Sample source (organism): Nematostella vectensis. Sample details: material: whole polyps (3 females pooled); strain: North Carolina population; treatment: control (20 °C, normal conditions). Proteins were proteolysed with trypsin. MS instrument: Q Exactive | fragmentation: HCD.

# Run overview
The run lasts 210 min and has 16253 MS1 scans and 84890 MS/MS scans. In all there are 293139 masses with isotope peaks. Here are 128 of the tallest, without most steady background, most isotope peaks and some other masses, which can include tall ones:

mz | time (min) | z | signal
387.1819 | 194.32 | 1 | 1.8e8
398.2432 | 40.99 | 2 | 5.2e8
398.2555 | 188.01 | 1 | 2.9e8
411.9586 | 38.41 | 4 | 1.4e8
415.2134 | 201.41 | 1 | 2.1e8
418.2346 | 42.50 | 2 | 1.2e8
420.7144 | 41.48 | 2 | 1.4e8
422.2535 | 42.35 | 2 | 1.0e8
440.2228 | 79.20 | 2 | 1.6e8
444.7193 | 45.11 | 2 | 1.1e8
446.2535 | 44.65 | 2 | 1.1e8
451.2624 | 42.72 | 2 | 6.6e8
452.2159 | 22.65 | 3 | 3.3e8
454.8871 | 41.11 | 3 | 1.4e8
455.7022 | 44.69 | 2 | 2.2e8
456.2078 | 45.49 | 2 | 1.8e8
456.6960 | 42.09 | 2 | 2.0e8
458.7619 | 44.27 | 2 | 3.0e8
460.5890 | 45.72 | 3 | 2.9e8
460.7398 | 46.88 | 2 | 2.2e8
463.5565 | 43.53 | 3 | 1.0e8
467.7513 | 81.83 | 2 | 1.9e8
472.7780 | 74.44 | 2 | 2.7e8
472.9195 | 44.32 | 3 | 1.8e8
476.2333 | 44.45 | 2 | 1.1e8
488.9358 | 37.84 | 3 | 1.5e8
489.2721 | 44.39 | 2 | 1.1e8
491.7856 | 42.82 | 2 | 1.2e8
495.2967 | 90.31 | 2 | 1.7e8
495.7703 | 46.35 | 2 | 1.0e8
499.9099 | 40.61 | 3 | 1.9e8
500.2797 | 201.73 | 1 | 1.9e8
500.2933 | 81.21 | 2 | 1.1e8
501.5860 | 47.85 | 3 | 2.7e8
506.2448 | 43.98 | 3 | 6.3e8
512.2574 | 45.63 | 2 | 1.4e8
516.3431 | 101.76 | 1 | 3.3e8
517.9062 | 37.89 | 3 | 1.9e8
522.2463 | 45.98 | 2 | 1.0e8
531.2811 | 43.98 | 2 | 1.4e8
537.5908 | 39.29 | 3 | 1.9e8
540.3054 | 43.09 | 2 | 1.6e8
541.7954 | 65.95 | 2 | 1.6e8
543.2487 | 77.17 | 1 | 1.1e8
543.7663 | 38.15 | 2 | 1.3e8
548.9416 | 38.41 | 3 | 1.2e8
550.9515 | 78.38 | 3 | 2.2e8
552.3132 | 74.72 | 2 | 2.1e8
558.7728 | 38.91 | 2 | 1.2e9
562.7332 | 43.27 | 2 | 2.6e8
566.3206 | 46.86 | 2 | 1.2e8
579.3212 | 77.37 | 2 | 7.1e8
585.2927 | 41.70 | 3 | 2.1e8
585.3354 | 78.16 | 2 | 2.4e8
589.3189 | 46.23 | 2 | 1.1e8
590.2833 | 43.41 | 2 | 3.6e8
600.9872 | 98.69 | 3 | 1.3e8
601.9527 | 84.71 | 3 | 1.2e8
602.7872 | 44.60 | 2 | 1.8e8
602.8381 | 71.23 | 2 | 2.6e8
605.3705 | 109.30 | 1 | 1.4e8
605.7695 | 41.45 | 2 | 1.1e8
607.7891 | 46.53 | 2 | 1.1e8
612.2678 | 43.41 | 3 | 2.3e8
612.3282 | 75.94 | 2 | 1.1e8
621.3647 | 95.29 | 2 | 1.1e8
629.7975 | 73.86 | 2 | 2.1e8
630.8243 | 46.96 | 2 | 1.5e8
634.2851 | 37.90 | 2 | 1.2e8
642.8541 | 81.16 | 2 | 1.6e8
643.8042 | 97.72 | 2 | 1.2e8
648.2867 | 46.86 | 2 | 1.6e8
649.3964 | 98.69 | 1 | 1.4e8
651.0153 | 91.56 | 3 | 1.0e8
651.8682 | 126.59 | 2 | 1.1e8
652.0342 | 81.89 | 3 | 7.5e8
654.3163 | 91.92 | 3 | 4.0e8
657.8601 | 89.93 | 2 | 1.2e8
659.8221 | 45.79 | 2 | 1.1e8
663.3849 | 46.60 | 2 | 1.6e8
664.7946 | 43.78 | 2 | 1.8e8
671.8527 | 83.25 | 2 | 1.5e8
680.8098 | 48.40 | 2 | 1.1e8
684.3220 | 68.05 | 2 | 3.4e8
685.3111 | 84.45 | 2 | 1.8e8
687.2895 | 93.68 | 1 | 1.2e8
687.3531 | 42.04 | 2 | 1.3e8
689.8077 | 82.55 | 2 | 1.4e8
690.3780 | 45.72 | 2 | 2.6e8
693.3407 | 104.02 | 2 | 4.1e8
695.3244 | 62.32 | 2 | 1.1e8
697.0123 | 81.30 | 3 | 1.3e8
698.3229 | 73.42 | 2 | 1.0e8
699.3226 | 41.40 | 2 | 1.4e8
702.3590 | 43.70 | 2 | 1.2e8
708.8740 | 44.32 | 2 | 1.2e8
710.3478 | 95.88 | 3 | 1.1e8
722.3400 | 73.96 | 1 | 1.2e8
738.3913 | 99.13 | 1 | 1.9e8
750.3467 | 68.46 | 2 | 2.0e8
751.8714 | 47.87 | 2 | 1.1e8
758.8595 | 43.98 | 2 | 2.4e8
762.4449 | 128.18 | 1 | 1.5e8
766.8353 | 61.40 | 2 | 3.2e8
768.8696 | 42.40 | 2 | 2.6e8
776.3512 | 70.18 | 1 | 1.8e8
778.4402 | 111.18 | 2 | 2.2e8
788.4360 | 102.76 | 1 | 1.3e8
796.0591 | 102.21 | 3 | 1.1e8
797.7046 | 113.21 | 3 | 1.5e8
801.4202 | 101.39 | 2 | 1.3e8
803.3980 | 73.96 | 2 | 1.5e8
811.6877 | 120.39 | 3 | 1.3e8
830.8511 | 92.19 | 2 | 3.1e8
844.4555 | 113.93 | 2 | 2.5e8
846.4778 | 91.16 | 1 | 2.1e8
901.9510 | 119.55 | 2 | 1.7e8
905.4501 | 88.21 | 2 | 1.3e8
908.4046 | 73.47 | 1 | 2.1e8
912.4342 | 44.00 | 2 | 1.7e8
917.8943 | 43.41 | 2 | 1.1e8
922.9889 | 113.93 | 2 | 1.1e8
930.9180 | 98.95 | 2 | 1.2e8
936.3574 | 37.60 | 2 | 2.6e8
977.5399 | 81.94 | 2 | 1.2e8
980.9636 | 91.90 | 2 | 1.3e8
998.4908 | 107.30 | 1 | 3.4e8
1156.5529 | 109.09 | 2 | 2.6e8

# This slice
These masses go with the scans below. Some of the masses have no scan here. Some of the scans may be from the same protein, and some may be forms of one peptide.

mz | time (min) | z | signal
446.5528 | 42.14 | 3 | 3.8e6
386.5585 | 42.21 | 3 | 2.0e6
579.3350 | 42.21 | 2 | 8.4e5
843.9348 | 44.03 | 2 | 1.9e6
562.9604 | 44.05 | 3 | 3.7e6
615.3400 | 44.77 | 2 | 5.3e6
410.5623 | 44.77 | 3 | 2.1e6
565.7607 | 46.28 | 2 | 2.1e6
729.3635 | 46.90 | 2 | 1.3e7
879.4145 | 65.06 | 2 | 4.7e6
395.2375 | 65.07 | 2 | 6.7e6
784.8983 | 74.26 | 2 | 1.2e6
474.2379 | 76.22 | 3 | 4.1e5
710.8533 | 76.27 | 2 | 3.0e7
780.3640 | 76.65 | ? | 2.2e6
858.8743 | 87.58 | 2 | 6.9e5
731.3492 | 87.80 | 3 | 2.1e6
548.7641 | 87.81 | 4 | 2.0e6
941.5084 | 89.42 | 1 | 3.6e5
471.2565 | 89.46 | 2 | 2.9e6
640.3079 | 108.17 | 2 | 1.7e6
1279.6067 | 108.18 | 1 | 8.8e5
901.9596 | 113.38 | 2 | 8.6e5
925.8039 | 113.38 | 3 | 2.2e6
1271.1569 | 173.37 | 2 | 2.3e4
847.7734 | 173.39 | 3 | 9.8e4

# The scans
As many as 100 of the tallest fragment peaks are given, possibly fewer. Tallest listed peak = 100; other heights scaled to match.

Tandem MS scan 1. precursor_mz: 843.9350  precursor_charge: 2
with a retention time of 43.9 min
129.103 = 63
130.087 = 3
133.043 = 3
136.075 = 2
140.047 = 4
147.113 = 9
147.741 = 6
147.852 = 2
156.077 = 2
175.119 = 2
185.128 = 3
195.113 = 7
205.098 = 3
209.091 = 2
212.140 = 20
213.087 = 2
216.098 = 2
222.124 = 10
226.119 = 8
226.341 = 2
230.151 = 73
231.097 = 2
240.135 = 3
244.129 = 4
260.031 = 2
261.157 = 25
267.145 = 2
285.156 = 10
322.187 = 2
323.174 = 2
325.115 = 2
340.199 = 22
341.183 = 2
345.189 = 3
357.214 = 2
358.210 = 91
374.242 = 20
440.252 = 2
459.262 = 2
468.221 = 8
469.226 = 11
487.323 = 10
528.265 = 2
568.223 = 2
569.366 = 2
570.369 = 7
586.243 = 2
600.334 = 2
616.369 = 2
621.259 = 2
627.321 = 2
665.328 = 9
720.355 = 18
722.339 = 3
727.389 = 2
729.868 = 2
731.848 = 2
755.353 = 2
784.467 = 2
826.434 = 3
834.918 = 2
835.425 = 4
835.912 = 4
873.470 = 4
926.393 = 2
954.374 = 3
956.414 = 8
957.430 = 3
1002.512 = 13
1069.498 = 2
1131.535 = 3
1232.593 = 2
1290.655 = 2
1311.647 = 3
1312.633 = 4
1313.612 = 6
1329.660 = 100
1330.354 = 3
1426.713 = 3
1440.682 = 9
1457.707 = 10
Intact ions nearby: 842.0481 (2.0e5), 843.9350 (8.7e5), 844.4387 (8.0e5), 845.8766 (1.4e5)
Assignments:
129.103 → y1-H2O
130.087 → y1-NH3
147.113 → y1
212.140 → b2-H2O
213.087 → int. TE-H2O
226.119 → int. QP
230.151 → b2
231.097 → int. TE
244.129 → y2-NH3
261.157 → y2
340.199 → b3-H2O
341.183 → b3-NH3
357.214 → y3-NH3
358.210 → b3
374.242 → y3
487.323 → y4
616.369 → y5
665.328 → y11 2+
720.355 → y12-H2O 2+
727.389 → y6-NH3
834.918 → precursor-H2O 2+
835.425 → precursor-NH3 2+
873.470 → y7
1002.512 → y8
1232.593 → y10
1311.647 → y11-H2O
1312.633 → y11-NH3
1313.612 → b11
1329.660 → y11
1426.713 → b12
1440.682 → y12-NH3
1457.707 → y12
Proposed sequence: TKQPTEEEQEILNK, very strong

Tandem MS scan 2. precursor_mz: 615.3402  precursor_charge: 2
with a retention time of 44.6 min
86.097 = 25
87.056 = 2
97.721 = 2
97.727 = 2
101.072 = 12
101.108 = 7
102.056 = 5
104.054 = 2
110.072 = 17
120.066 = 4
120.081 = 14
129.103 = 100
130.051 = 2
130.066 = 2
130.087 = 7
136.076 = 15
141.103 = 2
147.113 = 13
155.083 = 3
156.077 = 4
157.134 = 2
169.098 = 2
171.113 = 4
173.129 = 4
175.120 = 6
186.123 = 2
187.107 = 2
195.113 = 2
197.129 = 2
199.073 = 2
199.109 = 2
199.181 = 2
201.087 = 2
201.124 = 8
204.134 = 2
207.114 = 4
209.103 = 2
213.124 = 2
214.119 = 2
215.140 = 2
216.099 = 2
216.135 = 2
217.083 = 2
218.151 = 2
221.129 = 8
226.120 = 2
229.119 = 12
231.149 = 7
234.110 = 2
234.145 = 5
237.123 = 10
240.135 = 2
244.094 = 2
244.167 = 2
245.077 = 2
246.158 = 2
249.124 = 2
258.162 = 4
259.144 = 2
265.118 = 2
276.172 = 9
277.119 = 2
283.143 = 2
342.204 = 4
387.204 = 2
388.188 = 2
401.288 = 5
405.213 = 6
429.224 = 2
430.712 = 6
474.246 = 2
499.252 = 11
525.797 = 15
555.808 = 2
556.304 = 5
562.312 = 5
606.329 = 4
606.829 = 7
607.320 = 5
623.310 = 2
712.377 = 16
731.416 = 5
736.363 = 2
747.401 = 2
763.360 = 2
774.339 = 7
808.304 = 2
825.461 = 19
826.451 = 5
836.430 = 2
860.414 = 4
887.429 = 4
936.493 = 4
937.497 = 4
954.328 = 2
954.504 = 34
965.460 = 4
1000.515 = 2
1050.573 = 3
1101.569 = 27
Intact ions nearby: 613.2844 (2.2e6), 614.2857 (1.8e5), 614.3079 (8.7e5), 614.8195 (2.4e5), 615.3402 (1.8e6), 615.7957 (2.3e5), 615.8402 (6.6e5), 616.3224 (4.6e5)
Assignments:
86.097 → L/I immonium
87.056 → N immonium
101.108 → a1
102.056 → y1-H2O
120.066 → y1
120.081 → F immonium
216.099 → y2-H2O
217.083 → y2-NH3
234.110 → y2
258.162 → b2-H2O
259.144 → b2-NH3
276.172 → b2
283.143 → int. PAN
387.204 → b3-H2O
388.188 → b3-NH3
405.213 → b3
499.252 → y5
555.808 → b10 2+
606.329 → precursor-H2O 2+
606.829 → precursor-NH3 2+
712.377 → y7
731.416 → b6
825.461 → y8
936.493 → y9-H2O
937.497 → y9-H2O isotope
954.504 → y9
1101.569 → y10
Proposed sequence: KFELGRPPANT, very strong

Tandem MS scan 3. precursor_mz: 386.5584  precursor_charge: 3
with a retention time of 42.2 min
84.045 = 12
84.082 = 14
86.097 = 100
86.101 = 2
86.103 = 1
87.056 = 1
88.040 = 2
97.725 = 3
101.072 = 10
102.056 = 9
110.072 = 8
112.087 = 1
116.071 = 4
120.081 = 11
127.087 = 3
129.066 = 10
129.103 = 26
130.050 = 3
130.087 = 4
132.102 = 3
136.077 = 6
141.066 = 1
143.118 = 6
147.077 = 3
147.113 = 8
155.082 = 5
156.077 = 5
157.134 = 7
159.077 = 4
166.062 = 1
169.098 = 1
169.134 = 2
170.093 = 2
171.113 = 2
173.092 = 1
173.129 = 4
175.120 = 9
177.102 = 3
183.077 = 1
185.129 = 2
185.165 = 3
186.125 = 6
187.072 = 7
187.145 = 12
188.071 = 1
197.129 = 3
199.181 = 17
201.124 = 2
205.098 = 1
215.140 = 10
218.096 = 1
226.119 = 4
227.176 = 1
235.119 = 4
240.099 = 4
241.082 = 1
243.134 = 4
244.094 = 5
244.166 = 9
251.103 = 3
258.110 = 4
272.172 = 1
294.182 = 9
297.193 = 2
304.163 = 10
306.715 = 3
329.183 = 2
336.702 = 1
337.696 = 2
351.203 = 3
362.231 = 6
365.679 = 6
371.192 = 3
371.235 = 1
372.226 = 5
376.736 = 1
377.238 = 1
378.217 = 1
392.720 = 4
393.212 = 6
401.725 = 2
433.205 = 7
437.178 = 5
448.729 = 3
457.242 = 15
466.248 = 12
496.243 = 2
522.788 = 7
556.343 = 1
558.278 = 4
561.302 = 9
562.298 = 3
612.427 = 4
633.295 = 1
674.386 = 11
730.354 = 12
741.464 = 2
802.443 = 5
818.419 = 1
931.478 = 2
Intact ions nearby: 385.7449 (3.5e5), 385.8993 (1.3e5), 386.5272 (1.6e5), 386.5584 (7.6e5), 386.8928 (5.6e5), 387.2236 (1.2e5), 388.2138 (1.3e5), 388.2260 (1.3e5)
Assignments:
84.045 → E-H2O immonium
84.082 → K-NH3 immonium
86.097 → L/I immonium
101.072 → Q immonium
102.056 → E immonium
112.087 → R-NH3 immonium
175.120 → y1
199.181 → a2
227.176 → b2
304.163 → y2
329.183 → y5-NH3 2+
337.696 → y5 2+
371.192 → int. IEQ
392.720 → y6-H2O 2+
393.212 → y6-NH3 2+
401.725 → y6 2+
433.205 → y3
457.242 → y7-H2O 2+
466.248 → y7 2+
522.788 → y8 2+
561.302 → y4
674.386 → y5
802.443 → y6
931.478 → y7
Proposed sequence: LIEQLKEER, very strong

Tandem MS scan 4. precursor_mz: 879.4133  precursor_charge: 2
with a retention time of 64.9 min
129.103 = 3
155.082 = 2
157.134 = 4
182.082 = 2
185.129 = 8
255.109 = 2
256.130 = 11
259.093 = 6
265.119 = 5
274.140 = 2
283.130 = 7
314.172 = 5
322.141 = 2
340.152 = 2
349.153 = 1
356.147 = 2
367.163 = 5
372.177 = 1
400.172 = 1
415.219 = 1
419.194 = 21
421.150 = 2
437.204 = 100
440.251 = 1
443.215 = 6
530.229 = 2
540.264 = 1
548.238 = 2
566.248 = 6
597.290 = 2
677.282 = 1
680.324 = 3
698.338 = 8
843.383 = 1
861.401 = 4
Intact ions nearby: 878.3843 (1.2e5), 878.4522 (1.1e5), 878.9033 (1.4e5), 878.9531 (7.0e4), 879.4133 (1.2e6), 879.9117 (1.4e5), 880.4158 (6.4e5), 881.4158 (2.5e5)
Assignments: no assignments
Proposed sequence: unidentified

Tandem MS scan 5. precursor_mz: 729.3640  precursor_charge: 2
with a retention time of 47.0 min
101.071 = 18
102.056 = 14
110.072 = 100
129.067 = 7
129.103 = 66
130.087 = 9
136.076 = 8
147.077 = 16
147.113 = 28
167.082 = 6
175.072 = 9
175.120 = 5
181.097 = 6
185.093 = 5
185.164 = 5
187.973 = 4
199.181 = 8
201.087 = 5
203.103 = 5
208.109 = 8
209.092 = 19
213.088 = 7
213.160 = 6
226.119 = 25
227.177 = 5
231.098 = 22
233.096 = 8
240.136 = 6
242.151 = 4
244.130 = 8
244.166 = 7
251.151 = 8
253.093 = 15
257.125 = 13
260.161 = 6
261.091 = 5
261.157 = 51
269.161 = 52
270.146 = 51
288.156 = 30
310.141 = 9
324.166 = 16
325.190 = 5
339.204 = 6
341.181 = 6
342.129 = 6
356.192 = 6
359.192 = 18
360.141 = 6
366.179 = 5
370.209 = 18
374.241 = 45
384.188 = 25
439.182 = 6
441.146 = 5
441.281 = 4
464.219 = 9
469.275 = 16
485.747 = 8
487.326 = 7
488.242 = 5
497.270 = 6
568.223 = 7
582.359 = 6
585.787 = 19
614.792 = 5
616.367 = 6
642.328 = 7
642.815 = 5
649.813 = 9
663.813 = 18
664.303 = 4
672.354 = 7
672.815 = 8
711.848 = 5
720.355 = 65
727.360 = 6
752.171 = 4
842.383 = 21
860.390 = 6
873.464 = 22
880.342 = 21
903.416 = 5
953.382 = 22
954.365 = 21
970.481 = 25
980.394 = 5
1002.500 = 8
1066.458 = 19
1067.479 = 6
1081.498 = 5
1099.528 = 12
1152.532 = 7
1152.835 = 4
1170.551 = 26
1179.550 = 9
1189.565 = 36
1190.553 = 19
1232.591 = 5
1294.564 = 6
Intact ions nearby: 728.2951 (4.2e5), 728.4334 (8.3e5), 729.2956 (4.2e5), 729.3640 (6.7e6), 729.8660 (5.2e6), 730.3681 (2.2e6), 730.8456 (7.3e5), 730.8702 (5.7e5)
Relative to scan 1, this peptide measures about 229.14 Da lighter. The peaks in common include scan 1's y1, y2, y3, y4, y5, y7, y8 and y10.
Assignments:
101.071 → a1
102.056 → E immonium
129.103 → y1-H2O
130.087 → y1-NH3
147.113 → y1
208.109 → b2-H2O
209.092 → b2-NH3
226.119 → b2
244.130 → y2-NH3
261.157 → y2
310.141 → b3-NH3
342.129 → int. TEE-H2O
360.141 → int. TEE
374.241 → y3
439.182 → b4-NH3
487.326 → y4
568.223 → b5-NH3
616.367 → y5
720.355 → precursor-H2O 2+
873.464 → y7
953.382 → b8-H2O
954.365 → b8-NH3
1002.500 → y8
1066.458 → b9-H2O
1179.550 → b10-H2O
1232.591 → y10
1294.564 → b11-NH3
Proposed sequence: QPTEEEQEILNK, very strong

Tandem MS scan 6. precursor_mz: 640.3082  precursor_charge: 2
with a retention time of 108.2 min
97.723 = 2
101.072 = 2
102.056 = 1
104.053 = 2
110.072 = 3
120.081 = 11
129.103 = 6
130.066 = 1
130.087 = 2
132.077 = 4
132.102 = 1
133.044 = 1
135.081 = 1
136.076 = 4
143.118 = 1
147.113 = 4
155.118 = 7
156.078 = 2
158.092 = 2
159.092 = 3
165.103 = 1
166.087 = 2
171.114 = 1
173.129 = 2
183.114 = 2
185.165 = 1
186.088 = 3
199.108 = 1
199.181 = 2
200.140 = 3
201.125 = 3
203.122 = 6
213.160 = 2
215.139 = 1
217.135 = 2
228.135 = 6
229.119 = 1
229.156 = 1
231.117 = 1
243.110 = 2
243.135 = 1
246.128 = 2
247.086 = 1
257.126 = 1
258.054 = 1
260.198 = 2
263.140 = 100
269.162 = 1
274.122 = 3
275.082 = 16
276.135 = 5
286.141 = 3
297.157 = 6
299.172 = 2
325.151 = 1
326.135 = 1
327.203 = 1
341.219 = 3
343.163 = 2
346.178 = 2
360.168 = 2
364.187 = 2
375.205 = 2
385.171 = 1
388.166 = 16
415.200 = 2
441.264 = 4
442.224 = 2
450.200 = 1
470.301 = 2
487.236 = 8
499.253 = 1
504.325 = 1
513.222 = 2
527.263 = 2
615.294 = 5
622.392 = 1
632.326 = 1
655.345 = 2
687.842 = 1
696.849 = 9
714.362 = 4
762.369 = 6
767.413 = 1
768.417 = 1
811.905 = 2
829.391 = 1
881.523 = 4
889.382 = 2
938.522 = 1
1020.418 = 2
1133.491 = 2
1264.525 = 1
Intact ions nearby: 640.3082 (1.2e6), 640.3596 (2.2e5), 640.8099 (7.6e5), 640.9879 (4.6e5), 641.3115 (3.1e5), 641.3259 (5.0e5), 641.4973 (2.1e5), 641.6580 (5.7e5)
Assignments:
101.072 → Q immonium
120.081 → F immonium
133.044 → C(cam) immonium
166.087 → y1
171.114 → int. TP-CO
185.165 → int. IV-CO
199.108 → int. TP
200.140 → int. VQ-CO
213.160 → int. IV
228.135 → int. VQ
246.128 → int. C(+57.02)I-CO
247.086 → a2
258.054 → b2-NH3
263.140 → y2
274.122 → int. C(+57.02)I
275.082 → b2
286.141 → int. STP
327.203 → int. VQV
341.219 → int. IVQ
343.163 → int. QVD
346.178 → y3-H2O
360.168 → a3
364.187 → y3
388.166 → b3
487.236 → b4
615.294 → b5
714.362 → b6
829.391 → b7
Proposed sequence: NC(+57.02)IVQVDSTPF, very strong

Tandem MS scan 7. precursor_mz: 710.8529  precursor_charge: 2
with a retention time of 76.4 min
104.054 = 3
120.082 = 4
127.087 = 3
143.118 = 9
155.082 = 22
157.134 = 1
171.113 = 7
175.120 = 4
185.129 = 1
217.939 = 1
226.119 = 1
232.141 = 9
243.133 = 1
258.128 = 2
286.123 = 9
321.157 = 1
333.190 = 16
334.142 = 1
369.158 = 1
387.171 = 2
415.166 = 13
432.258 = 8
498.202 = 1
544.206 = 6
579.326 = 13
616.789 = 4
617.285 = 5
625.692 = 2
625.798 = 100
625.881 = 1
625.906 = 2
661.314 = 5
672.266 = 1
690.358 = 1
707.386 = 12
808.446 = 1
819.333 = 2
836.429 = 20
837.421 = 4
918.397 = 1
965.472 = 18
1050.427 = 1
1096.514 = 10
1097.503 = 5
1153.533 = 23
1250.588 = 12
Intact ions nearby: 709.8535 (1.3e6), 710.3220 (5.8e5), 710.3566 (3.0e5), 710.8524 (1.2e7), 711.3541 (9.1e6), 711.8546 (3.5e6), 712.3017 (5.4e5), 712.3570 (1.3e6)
Assignments:
104.054 → M immonium
120.082 → F immonium
127.087 → int. PG-CO
143.118 → a2
155.082 → int. PG
171.113 → b2
175.120 → y1
226.119 → int. APG
232.141 → y2
286.123 → int. PGM
333.190 → y3
415.166 → int. PGME
432.258 → y4
544.206 → int. PGMEE
579.326 → y5
616.789 → y11-H2O 2+
617.285 → y11-NH3 2+
625.798 → y11 2+
661.314 → y12 2+
672.266 → int. PGMEEQ
690.358 → y6-NH3
707.386 → y6
836.429 → y7
965.472 → y8
1096.514 → y9
1153.533 → y10
1250.588 → y11
Proposed sequence: VAPGMEEQFVTGR, very strong

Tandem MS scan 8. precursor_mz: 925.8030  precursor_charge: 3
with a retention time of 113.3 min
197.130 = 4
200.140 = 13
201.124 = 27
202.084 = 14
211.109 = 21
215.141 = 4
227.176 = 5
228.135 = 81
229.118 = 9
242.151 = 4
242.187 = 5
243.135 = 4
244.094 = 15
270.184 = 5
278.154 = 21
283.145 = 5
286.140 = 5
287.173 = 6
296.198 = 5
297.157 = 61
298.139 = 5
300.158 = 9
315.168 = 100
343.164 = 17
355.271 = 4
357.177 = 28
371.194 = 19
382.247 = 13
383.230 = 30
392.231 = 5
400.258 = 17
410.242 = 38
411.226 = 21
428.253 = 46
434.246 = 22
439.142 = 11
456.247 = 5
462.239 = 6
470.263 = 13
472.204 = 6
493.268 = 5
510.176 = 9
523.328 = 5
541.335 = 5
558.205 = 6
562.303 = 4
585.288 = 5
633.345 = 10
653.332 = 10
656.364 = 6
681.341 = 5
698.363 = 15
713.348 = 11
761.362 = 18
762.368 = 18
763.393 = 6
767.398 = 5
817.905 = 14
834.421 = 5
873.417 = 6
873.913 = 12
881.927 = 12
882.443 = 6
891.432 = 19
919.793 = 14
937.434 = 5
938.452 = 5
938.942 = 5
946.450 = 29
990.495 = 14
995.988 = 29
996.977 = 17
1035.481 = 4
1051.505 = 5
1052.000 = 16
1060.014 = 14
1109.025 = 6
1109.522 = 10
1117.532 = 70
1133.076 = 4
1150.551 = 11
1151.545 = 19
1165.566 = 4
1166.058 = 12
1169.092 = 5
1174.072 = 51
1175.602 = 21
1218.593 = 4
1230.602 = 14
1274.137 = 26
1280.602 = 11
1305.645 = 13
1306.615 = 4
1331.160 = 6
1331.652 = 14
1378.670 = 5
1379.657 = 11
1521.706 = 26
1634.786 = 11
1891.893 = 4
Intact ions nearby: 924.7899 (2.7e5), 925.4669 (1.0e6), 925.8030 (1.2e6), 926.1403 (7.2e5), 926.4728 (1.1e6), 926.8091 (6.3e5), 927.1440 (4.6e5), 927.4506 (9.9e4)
Assignments:
200.140 → a2
201.124 → int. SL
202.084 → int. NS
211.109 → b2-NH3
227.176 → int. LI
228.135 → b2
229.118 → int. ID
242.151 → int. QL
244.094 → int. DQ
278.154 → y2
287.173 → a3
297.157 → b3-H2O
298.139 → b3-NH3
315.168 → b3
343.164 → int. DQV
357.177 → int. IDQ
371.194 → int. EQL
400.258 → a4
410.242 → b4-H2O
411.226 → b4-NH3
428.253 → b4
434.246 → y4
456.247 → int. IDQV
470.263 → int. LIDQ
472.204 → int. DQVE
523.328 → b5-H2O
541.335 → b5
562.303 → y5
633.345 → y6
656.364 → b6
761.362 → y14 2+
767.398 → b7-NH3
817.905 → y15 2+
873.417 → y8-H2O
881.927 → y16 2+
891.432 → y8
919.793 → precursor-NH3 3+
937.434 → y17-H2O 2+
946.450 → y17 2+
990.495 → y9
995.988 → y18 2+
1051.505 → y19-NH3 2+
1052.000 → y19-NH3 2+ isotope
1060.014 → y19 2+
1109.025 → y20-NH3 2+
1109.522 → y20-NH3 2+ isotope
1117.532 → y20 2+
1165.566 → y21-NH3 2+
1166.058 → y21-NH3 2+ isotope
1174.072 → y21 2+
1175.602 → y11
1230.602 → y22 2+
1274.137 → y23 2+
1305.645 → b24-H2O 2+
1331.160 → y24 2+
1331.652 → y24 2+ isotope
1521.706 → y14
1634.786 → y15
1891.893 → y17
Proposed sequence: INSLIDQVEQLGC(+57.02)EGKVEEAQGVMK via the M+1 peak, very strong

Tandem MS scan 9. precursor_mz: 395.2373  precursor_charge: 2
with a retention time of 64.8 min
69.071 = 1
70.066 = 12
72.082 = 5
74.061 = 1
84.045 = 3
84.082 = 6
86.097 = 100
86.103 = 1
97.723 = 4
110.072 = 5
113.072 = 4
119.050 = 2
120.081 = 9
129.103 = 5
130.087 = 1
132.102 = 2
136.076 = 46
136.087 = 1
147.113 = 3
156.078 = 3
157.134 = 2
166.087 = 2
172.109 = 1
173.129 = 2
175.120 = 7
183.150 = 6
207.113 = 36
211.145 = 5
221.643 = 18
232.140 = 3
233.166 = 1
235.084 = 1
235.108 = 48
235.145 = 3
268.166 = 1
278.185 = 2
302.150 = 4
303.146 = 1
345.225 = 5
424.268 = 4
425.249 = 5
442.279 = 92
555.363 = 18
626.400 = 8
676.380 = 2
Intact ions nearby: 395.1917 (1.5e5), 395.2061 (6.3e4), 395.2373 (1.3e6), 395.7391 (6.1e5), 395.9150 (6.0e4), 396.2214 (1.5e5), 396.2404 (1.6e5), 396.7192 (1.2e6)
Assignments:
70.066 → P immonium
86.097 → L/I immonium
136.076 → Y immonium
175.120 → y1
183.150 → int. IP-CO
207.113 → a2
211.145 → int. IP
221.643 → y4 2+
232.140 → y2
235.108 → b2
268.166 → int. PIG
278.185 → y5 2+
345.225 → y3
424.268 → y4-H2O
425.249 → y4-NH3
442.279 → y4
555.363 → y5
626.400 → y6
Proposed sequence: YAIPIGR, very strong

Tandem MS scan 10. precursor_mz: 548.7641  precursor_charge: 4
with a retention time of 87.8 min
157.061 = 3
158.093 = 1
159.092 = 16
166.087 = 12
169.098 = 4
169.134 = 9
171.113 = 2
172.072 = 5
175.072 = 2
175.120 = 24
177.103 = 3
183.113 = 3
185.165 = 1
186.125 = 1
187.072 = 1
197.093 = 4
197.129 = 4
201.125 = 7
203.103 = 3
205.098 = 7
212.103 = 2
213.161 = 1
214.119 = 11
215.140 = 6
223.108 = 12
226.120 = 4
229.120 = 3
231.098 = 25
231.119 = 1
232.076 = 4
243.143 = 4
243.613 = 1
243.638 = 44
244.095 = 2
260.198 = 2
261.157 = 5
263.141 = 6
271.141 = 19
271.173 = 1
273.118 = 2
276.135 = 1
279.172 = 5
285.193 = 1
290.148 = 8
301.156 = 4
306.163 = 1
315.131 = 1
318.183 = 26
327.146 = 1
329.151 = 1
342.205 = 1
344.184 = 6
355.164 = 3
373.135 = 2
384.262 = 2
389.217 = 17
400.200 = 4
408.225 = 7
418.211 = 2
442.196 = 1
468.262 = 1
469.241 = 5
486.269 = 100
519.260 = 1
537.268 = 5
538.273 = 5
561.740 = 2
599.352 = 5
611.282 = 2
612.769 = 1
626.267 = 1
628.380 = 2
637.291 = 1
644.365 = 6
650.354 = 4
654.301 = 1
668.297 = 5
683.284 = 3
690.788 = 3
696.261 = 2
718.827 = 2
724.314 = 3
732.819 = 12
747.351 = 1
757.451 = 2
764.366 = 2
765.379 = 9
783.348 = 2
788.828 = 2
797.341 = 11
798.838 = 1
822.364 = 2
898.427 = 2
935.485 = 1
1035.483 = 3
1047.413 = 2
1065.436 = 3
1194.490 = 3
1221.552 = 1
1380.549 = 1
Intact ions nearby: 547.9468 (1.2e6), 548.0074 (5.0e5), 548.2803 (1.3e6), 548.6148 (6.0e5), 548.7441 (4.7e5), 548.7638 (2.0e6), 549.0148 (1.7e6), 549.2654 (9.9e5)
Assignments:
158.093 → y1-NH3
159.092 → W immonium
169.134 → int. PV-CO
175.120 → y1
186.125 → a2
187.072 → int. AD
197.093 → b2-NH3
197.129 → int. PV
214.119 → b2
243.638 → y4 2+
244.095 → int. NE
273.118 → y2-NH3
290.148 → y2
373.135 → int. NEE
389.217 → y3
400.200 → b3
468.262 → y4-H2O
469.241 → y4-NH3
486.269 → y4
599.352 → y5
611.282 → b10 2+
668.297 → b11 2+
724.314 → b12-NH3 2+
732.819 → b12 2+
788.828 → b13-NH3 2+
797.341 → b13 2+
898.427 → b7
1035.483 → b8
1221.552 → b10
Proposed sequence: VNWFDHVHADNEEIPVDR, very strong

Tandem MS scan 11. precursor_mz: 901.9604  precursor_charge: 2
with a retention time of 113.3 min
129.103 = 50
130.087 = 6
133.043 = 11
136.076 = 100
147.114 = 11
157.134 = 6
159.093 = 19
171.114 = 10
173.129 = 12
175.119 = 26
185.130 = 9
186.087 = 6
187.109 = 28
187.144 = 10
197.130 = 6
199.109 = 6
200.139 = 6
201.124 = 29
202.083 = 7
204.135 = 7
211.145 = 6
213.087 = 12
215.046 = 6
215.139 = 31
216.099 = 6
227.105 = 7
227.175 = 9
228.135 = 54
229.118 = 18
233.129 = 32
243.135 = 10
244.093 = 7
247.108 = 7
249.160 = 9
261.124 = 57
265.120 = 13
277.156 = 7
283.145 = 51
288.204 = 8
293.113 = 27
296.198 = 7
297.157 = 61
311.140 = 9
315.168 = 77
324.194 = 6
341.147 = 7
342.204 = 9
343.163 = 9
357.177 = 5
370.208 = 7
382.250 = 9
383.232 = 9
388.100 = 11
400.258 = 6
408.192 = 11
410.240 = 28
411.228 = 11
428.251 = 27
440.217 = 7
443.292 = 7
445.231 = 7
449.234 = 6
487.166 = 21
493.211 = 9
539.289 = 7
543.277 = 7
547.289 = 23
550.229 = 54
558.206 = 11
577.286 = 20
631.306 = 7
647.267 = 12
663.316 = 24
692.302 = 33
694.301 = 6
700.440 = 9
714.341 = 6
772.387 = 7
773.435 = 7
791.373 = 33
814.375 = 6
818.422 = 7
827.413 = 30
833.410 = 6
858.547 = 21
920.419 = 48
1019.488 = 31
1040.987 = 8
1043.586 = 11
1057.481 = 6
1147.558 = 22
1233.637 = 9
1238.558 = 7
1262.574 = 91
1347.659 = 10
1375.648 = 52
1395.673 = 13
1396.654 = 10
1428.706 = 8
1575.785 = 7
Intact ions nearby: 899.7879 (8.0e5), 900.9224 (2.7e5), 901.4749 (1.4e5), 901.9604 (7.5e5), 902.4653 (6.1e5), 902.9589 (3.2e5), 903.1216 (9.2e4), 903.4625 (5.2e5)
Assignments:
129.103 → y1-H2O
130.087 → y1-NH3
133.043 → C(cam) immonium
147.114 → y1
187.109 → y2-NH3
200.139 → a2
204.135 → y2
228.135 → b2
297.157 → b3-H2O
315.168 → b3
342.204 → int. LID
343.163 → int. DQV
357.177 → int. IDQ
400.258 → a4
410.240 → b4-H2O
411.228 → b4-NH3
428.251 → b4
493.211 → y4
550.229 → y5
663.316 → y6
791.373 → y7
920.419 → y8
1019.488 → y9
1147.558 → y10
1262.574 → y11
1375.648 → y12
1575.785 → y14
Proposed sequence: INSLIDQVEQLGC(+57.02)EGK, very strong

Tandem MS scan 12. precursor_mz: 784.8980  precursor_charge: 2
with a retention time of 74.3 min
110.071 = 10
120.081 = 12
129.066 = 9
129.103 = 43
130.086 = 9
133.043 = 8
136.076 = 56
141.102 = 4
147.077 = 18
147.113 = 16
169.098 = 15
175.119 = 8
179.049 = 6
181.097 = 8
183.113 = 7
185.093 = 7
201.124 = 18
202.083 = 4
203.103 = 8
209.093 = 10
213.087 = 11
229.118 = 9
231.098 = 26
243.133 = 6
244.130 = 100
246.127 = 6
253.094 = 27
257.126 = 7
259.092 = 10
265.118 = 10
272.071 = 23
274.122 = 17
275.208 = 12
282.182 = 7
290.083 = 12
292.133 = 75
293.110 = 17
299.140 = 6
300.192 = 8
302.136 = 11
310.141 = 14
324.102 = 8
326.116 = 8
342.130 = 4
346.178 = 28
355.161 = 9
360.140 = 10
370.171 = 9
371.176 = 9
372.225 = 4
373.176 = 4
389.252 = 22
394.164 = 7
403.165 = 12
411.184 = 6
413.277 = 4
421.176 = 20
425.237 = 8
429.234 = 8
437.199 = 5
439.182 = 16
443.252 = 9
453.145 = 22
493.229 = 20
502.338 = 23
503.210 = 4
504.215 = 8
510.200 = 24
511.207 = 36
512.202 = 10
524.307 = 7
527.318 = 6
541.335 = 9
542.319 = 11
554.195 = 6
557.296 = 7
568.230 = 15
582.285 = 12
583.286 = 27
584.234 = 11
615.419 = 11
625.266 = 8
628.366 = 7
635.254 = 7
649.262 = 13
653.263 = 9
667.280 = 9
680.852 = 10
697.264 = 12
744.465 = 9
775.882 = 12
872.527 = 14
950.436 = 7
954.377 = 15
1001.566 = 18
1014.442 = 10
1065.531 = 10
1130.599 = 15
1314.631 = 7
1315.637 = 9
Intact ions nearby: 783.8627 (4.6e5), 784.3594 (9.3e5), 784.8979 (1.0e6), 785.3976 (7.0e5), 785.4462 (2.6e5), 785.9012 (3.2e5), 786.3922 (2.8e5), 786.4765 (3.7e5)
Assignments:
129.103 → y1-H2O
130.086 → y1-NH3
147.113 → y1
181.097 → a2
209.093 → b2
275.208 → y2
292.133 → b3-H2O
293.110 → b3-NH3
310.141 → b3
342.130 → int. TEE-H2O
360.140 → int. TEE
372.225 → y3-NH3
389.252 → y3
421.176 → b4-H2O
439.182 → b4
502.338 → y4
557.296 → y9-NH3 2+
568.230 → b5
615.419 → y5
680.852 → y11 2+
697.264 → b6
744.465 → y6
775.882 → precursor-H2O 2+
872.527 → y7
954.377 → b8
1001.566 → y8
1130.599 → y9
Proposed sequence: (-17.03)-QPTEEEQEILNKK, very strong

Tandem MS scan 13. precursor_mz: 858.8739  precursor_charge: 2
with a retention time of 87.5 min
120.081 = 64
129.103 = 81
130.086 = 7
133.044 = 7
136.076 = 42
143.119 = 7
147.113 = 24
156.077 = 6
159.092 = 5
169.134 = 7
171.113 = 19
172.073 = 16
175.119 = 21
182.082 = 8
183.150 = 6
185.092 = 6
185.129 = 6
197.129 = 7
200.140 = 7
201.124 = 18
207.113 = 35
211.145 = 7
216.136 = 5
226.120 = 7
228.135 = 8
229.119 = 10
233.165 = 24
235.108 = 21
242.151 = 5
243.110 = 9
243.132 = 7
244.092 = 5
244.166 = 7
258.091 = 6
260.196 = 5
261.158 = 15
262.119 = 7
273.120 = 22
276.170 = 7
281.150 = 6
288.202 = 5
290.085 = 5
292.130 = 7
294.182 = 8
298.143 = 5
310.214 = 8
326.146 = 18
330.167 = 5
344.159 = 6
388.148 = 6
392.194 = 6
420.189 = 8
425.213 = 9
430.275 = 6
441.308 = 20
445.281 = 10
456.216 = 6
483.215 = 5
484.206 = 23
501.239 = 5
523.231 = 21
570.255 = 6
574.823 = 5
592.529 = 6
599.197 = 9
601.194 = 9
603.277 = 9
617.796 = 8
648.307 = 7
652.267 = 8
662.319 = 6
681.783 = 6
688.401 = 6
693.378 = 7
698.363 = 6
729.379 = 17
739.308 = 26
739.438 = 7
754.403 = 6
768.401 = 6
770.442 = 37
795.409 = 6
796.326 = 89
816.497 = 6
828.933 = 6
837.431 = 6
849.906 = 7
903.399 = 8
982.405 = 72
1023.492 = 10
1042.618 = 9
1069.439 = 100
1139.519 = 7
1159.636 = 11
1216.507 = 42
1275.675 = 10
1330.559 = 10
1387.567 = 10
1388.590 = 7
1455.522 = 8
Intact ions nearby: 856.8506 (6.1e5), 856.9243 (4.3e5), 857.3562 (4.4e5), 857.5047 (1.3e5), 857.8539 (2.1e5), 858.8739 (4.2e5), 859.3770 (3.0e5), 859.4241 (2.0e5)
Assignments:
120.081 → F immonium
133.044 → C(cam) immonium
159.092 → W immonium
175.119 → y1
201.124 → a2
229.119 → b2
273.120 → int. TGN
276.170 → y2
330.167 → b3
388.148 → int. DTGN
420.189 → int. TGNF
483.215 → b5-H2O
484.206 → b5-NH3
501.239 → b5
523.231 → y4
648.307 → b6
652.267 → y5
739.308 → y6
796.326 → y7
903.399 → b8-H2O
982.405 → y8
1069.439 → y9
1216.507 → y10
1330.559 → y11
1387.567 → y12
Proposed sequence: LDTGNFSWGSESC(+57.02)TR, very strong

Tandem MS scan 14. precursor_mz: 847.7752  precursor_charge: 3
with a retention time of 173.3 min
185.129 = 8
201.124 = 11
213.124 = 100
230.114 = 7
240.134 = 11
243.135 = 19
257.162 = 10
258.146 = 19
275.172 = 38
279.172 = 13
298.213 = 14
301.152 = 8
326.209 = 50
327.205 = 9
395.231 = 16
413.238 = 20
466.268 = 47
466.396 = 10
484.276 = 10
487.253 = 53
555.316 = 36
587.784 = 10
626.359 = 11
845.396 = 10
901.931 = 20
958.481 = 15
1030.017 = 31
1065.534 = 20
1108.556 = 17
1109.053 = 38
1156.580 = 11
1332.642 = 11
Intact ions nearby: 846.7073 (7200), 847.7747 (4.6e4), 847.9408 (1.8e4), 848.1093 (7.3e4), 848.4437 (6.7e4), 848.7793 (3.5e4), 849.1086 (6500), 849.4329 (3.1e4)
Assignments:
185.129 → a2
201.124 → int. LS
213.124 → b2
230.114 → int. SAA
243.135 → int. EL
257.162 → y2-H2O
258.146 → y2-NH3
275.172 → y2
298.213 → a3
301.152 → int. SAAA
326.209 → b3
327.205 → int. AAAL
395.231 → b4-H2O
413.238 → b4
466.268 → b5-H2O
484.276 → b5
487.253 → y4
555.316 → b6
626.359 → b7
845.396 → y15 2+
901.931 → y16 2+
958.481 → y17 2+
1108.556 → y21 2+
1109.053 → y21 2+ isotope
1156.580 → y22-NH3 2+
1332.642 → y12
Proposed sequence: (+42.01)-AVLSAAALLDELMGSDRDLAPDQK, strong

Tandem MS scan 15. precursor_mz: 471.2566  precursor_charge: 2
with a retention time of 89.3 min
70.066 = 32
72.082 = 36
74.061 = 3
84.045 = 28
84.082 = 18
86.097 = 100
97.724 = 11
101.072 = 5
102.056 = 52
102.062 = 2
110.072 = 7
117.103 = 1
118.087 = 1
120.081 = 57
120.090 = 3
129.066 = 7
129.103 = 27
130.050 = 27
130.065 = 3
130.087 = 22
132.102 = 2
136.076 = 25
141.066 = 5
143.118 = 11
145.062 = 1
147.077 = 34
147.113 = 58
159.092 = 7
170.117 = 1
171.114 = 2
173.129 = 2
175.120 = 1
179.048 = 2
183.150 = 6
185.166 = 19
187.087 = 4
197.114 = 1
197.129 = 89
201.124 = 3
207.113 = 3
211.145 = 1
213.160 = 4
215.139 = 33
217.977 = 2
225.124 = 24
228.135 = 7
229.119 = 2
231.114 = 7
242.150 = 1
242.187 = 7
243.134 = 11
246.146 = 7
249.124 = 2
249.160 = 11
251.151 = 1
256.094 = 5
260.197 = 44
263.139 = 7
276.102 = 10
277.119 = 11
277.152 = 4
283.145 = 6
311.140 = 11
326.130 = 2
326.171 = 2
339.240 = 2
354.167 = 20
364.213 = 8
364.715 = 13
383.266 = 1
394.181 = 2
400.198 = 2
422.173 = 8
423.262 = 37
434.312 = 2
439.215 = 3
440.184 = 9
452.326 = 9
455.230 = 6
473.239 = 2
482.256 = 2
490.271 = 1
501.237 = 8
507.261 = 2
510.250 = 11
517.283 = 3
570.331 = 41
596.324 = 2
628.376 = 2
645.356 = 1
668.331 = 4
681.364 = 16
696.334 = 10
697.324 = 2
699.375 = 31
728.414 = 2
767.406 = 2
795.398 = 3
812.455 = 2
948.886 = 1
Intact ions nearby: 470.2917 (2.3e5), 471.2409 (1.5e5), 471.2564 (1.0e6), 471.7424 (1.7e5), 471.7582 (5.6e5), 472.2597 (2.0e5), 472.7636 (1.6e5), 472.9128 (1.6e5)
Assignments:
84.045 → E-H2O immonium
84.082 → K-NH3 immonium
86.097 → L/I immonium
102.056 → a1
120.081 → F immonium
129.103 → y1-H2O
130.087 → y1-NH3
136.076 → Y immonium
147.113 → y1
215.139 → a2
225.124 → b2-H2O
242.187 → y2-H2O
243.134 → b2
249.124 → int. EF-CO
260.197 → y2
277.119 → int. EF
277.152 → y4-NH3 2+
283.145 → int. FY-CO
311.140 → int. FY
354.167 → b3-H2O
422.173 → int. EFY-H2O
423.262 → y3
440.184 → int. EFY
501.237 → b4-H2O
570.331 → y4
681.364 → y5-H2O
699.375 → y5
795.398 → b6
812.455 → y6
Proposed sequence: ELEFYIK, very strong

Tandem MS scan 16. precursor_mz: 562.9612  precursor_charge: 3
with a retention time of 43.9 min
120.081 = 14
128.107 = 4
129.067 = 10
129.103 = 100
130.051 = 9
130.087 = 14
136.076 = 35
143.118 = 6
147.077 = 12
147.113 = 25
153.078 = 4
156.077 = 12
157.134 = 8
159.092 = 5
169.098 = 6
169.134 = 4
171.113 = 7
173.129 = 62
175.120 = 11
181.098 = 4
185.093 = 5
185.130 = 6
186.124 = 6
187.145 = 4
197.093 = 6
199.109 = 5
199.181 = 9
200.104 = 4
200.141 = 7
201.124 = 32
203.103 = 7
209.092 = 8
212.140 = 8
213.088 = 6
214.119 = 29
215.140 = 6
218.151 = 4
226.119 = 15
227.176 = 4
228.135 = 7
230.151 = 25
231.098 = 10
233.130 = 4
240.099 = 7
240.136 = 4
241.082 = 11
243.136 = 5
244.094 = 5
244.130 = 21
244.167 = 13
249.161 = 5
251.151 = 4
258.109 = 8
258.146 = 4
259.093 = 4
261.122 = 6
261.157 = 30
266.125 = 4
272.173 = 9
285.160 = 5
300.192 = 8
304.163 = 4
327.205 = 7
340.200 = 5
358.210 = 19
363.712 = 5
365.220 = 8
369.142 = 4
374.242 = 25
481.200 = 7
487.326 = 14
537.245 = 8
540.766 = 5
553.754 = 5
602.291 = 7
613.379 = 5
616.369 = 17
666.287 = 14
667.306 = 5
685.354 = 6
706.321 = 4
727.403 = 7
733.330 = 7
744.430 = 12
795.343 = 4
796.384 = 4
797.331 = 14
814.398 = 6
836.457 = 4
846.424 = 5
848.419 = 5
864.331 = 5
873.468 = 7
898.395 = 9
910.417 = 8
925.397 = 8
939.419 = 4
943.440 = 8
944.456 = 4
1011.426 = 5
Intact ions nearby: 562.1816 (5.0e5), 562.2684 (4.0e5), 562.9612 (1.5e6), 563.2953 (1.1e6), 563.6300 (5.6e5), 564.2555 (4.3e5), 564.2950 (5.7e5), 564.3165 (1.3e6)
The same neutral mass as scan 1, at another charge and at about the same time. The peaks in common include scan 1's b2, b3, y1, y2, y3, y4, y5 and y7.
Assignments:
129.103 → y1-H2O
130.087 → y1-NH3
147.113 → y1
212.140 → b2-H2O
228.135 → b4 2+
230.151 → b2
244.130 → y2-NH3
244.167 → y4 2+
261.157 → y2
340.200 → b3-H2O
358.210 → b3
363.712 → y6-H2O 2+
374.242 → y3
487.326 → y4
616.369 → y5
685.354 → b6
727.403 → y6-NH3
744.430 → y6
796.384 → b7-H2O
814.398 → b7
873.468 → y7
943.440 → b8
Proposed sequence: TKQPTEEEQEILNK, very strong

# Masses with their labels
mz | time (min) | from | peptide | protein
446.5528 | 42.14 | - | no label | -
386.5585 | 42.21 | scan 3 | LIEQLKEER | Luc7-like protein 3 (A7SYE8)
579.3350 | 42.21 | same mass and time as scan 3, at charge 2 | LIEQLKEER | Luc7-like protein 3 (A7SYE8)
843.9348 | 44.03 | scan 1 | TKQPTEEEQEILNK | 40S ribosomal protein S8 (A7T0C1)
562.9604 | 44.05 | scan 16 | TKQPTEEEQEILNK | 40S ribosomal protein S8 (A7T0C1)
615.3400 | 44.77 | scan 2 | KFELGRPPANT | 40S ribosomal protein S8 (A7T0C1)
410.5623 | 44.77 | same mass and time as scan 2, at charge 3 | KFELGRPPANT | 40S ribosomal protein S8 (A7T0C1)
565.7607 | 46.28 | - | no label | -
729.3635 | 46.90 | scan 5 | QPTEEEQEILNK | 40S ribosomal protein S8 (A7T0C1)
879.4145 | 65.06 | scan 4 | no label | -
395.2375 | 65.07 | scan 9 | YAIPIGR | 40S ribosomal protein S8 (A7T0C1)
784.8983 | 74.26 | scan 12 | (-17.03)-QPTEEEQEILNKK | 40S ribosomal protein S8 (A7T0C1)
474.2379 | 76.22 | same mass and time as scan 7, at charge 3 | VAPGMEEQFVTGR | 40S ribosomal protein S8 (A7T0C1)
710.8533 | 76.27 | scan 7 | VAPGMEEQFVTGR | 40S ribosomal protein S8 (A7T0C1)
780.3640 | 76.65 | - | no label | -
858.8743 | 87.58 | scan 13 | LDTGNFSWGSESC(+57.02)TR | 40S ribosomal protein S8 (A7T0C1)
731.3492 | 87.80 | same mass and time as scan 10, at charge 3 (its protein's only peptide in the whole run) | VNWFDHVHADNEEIPVDR | Uncharacterized protein (A7RUV4) (rests on one peptide)
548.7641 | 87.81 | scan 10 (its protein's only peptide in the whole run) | VNWFDHVHADNEEIPVDR | Uncharacterized protein (A7RUV4) (rests on one peptide)
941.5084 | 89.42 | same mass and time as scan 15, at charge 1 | ELEFYIK | 40S ribosomal protein S8 (A7T0C1)
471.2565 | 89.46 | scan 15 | ELEFYIK | 40S ribosomal protein S8 (A7T0C1)
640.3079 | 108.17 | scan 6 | NC(+57.02)IVQVDSTPF | 40S ribosomal protein S8 (A7T0C1)
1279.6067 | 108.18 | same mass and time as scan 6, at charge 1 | NC(+57.02)IVQVDSTPF | 40S ribosomal protein S8 (A7T0C1)
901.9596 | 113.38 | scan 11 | INSLIDQVEQLGC(+57.02)EGK | Luc7-like protein 3 (A7SYE8)
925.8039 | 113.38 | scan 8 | INSLIDQVEQLGC(+57.02)EGKVEEAQGVMK via the M+1 peak | Luc7-like protein 3 (A7SYE8)
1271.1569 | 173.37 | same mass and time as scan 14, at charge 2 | (+42.01)-AVLSAAALLDELMGSDRDLAPDQK | Luc7-like protein 3 (A7SYE8)
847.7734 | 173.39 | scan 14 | (+42.01)-AVLSAAALLDELMGSDRDLAPDQK | Luc7-like protein 3 (A7SYE8)

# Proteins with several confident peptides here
- Scans 1, 2, 5, 6, 7, 9, 12, 13, 15 and 16: 9 peptides of 40S ribosomal protein S8 (NEMVEDRAFT_v1g195152, A7T0C1). These scans cover residues 26-36, 60-74, 99-109, 117-123, 126-140, 158-170 and 194-200 of its 208 residues.
- Scans 3, 8, 11 and 14: 4 peptides of Luc7-like protein 3 (NEMVEDRAFT_v1g137810, A7SYE8). These scans cover residues 2-25 and 128-161 of its 233 residues.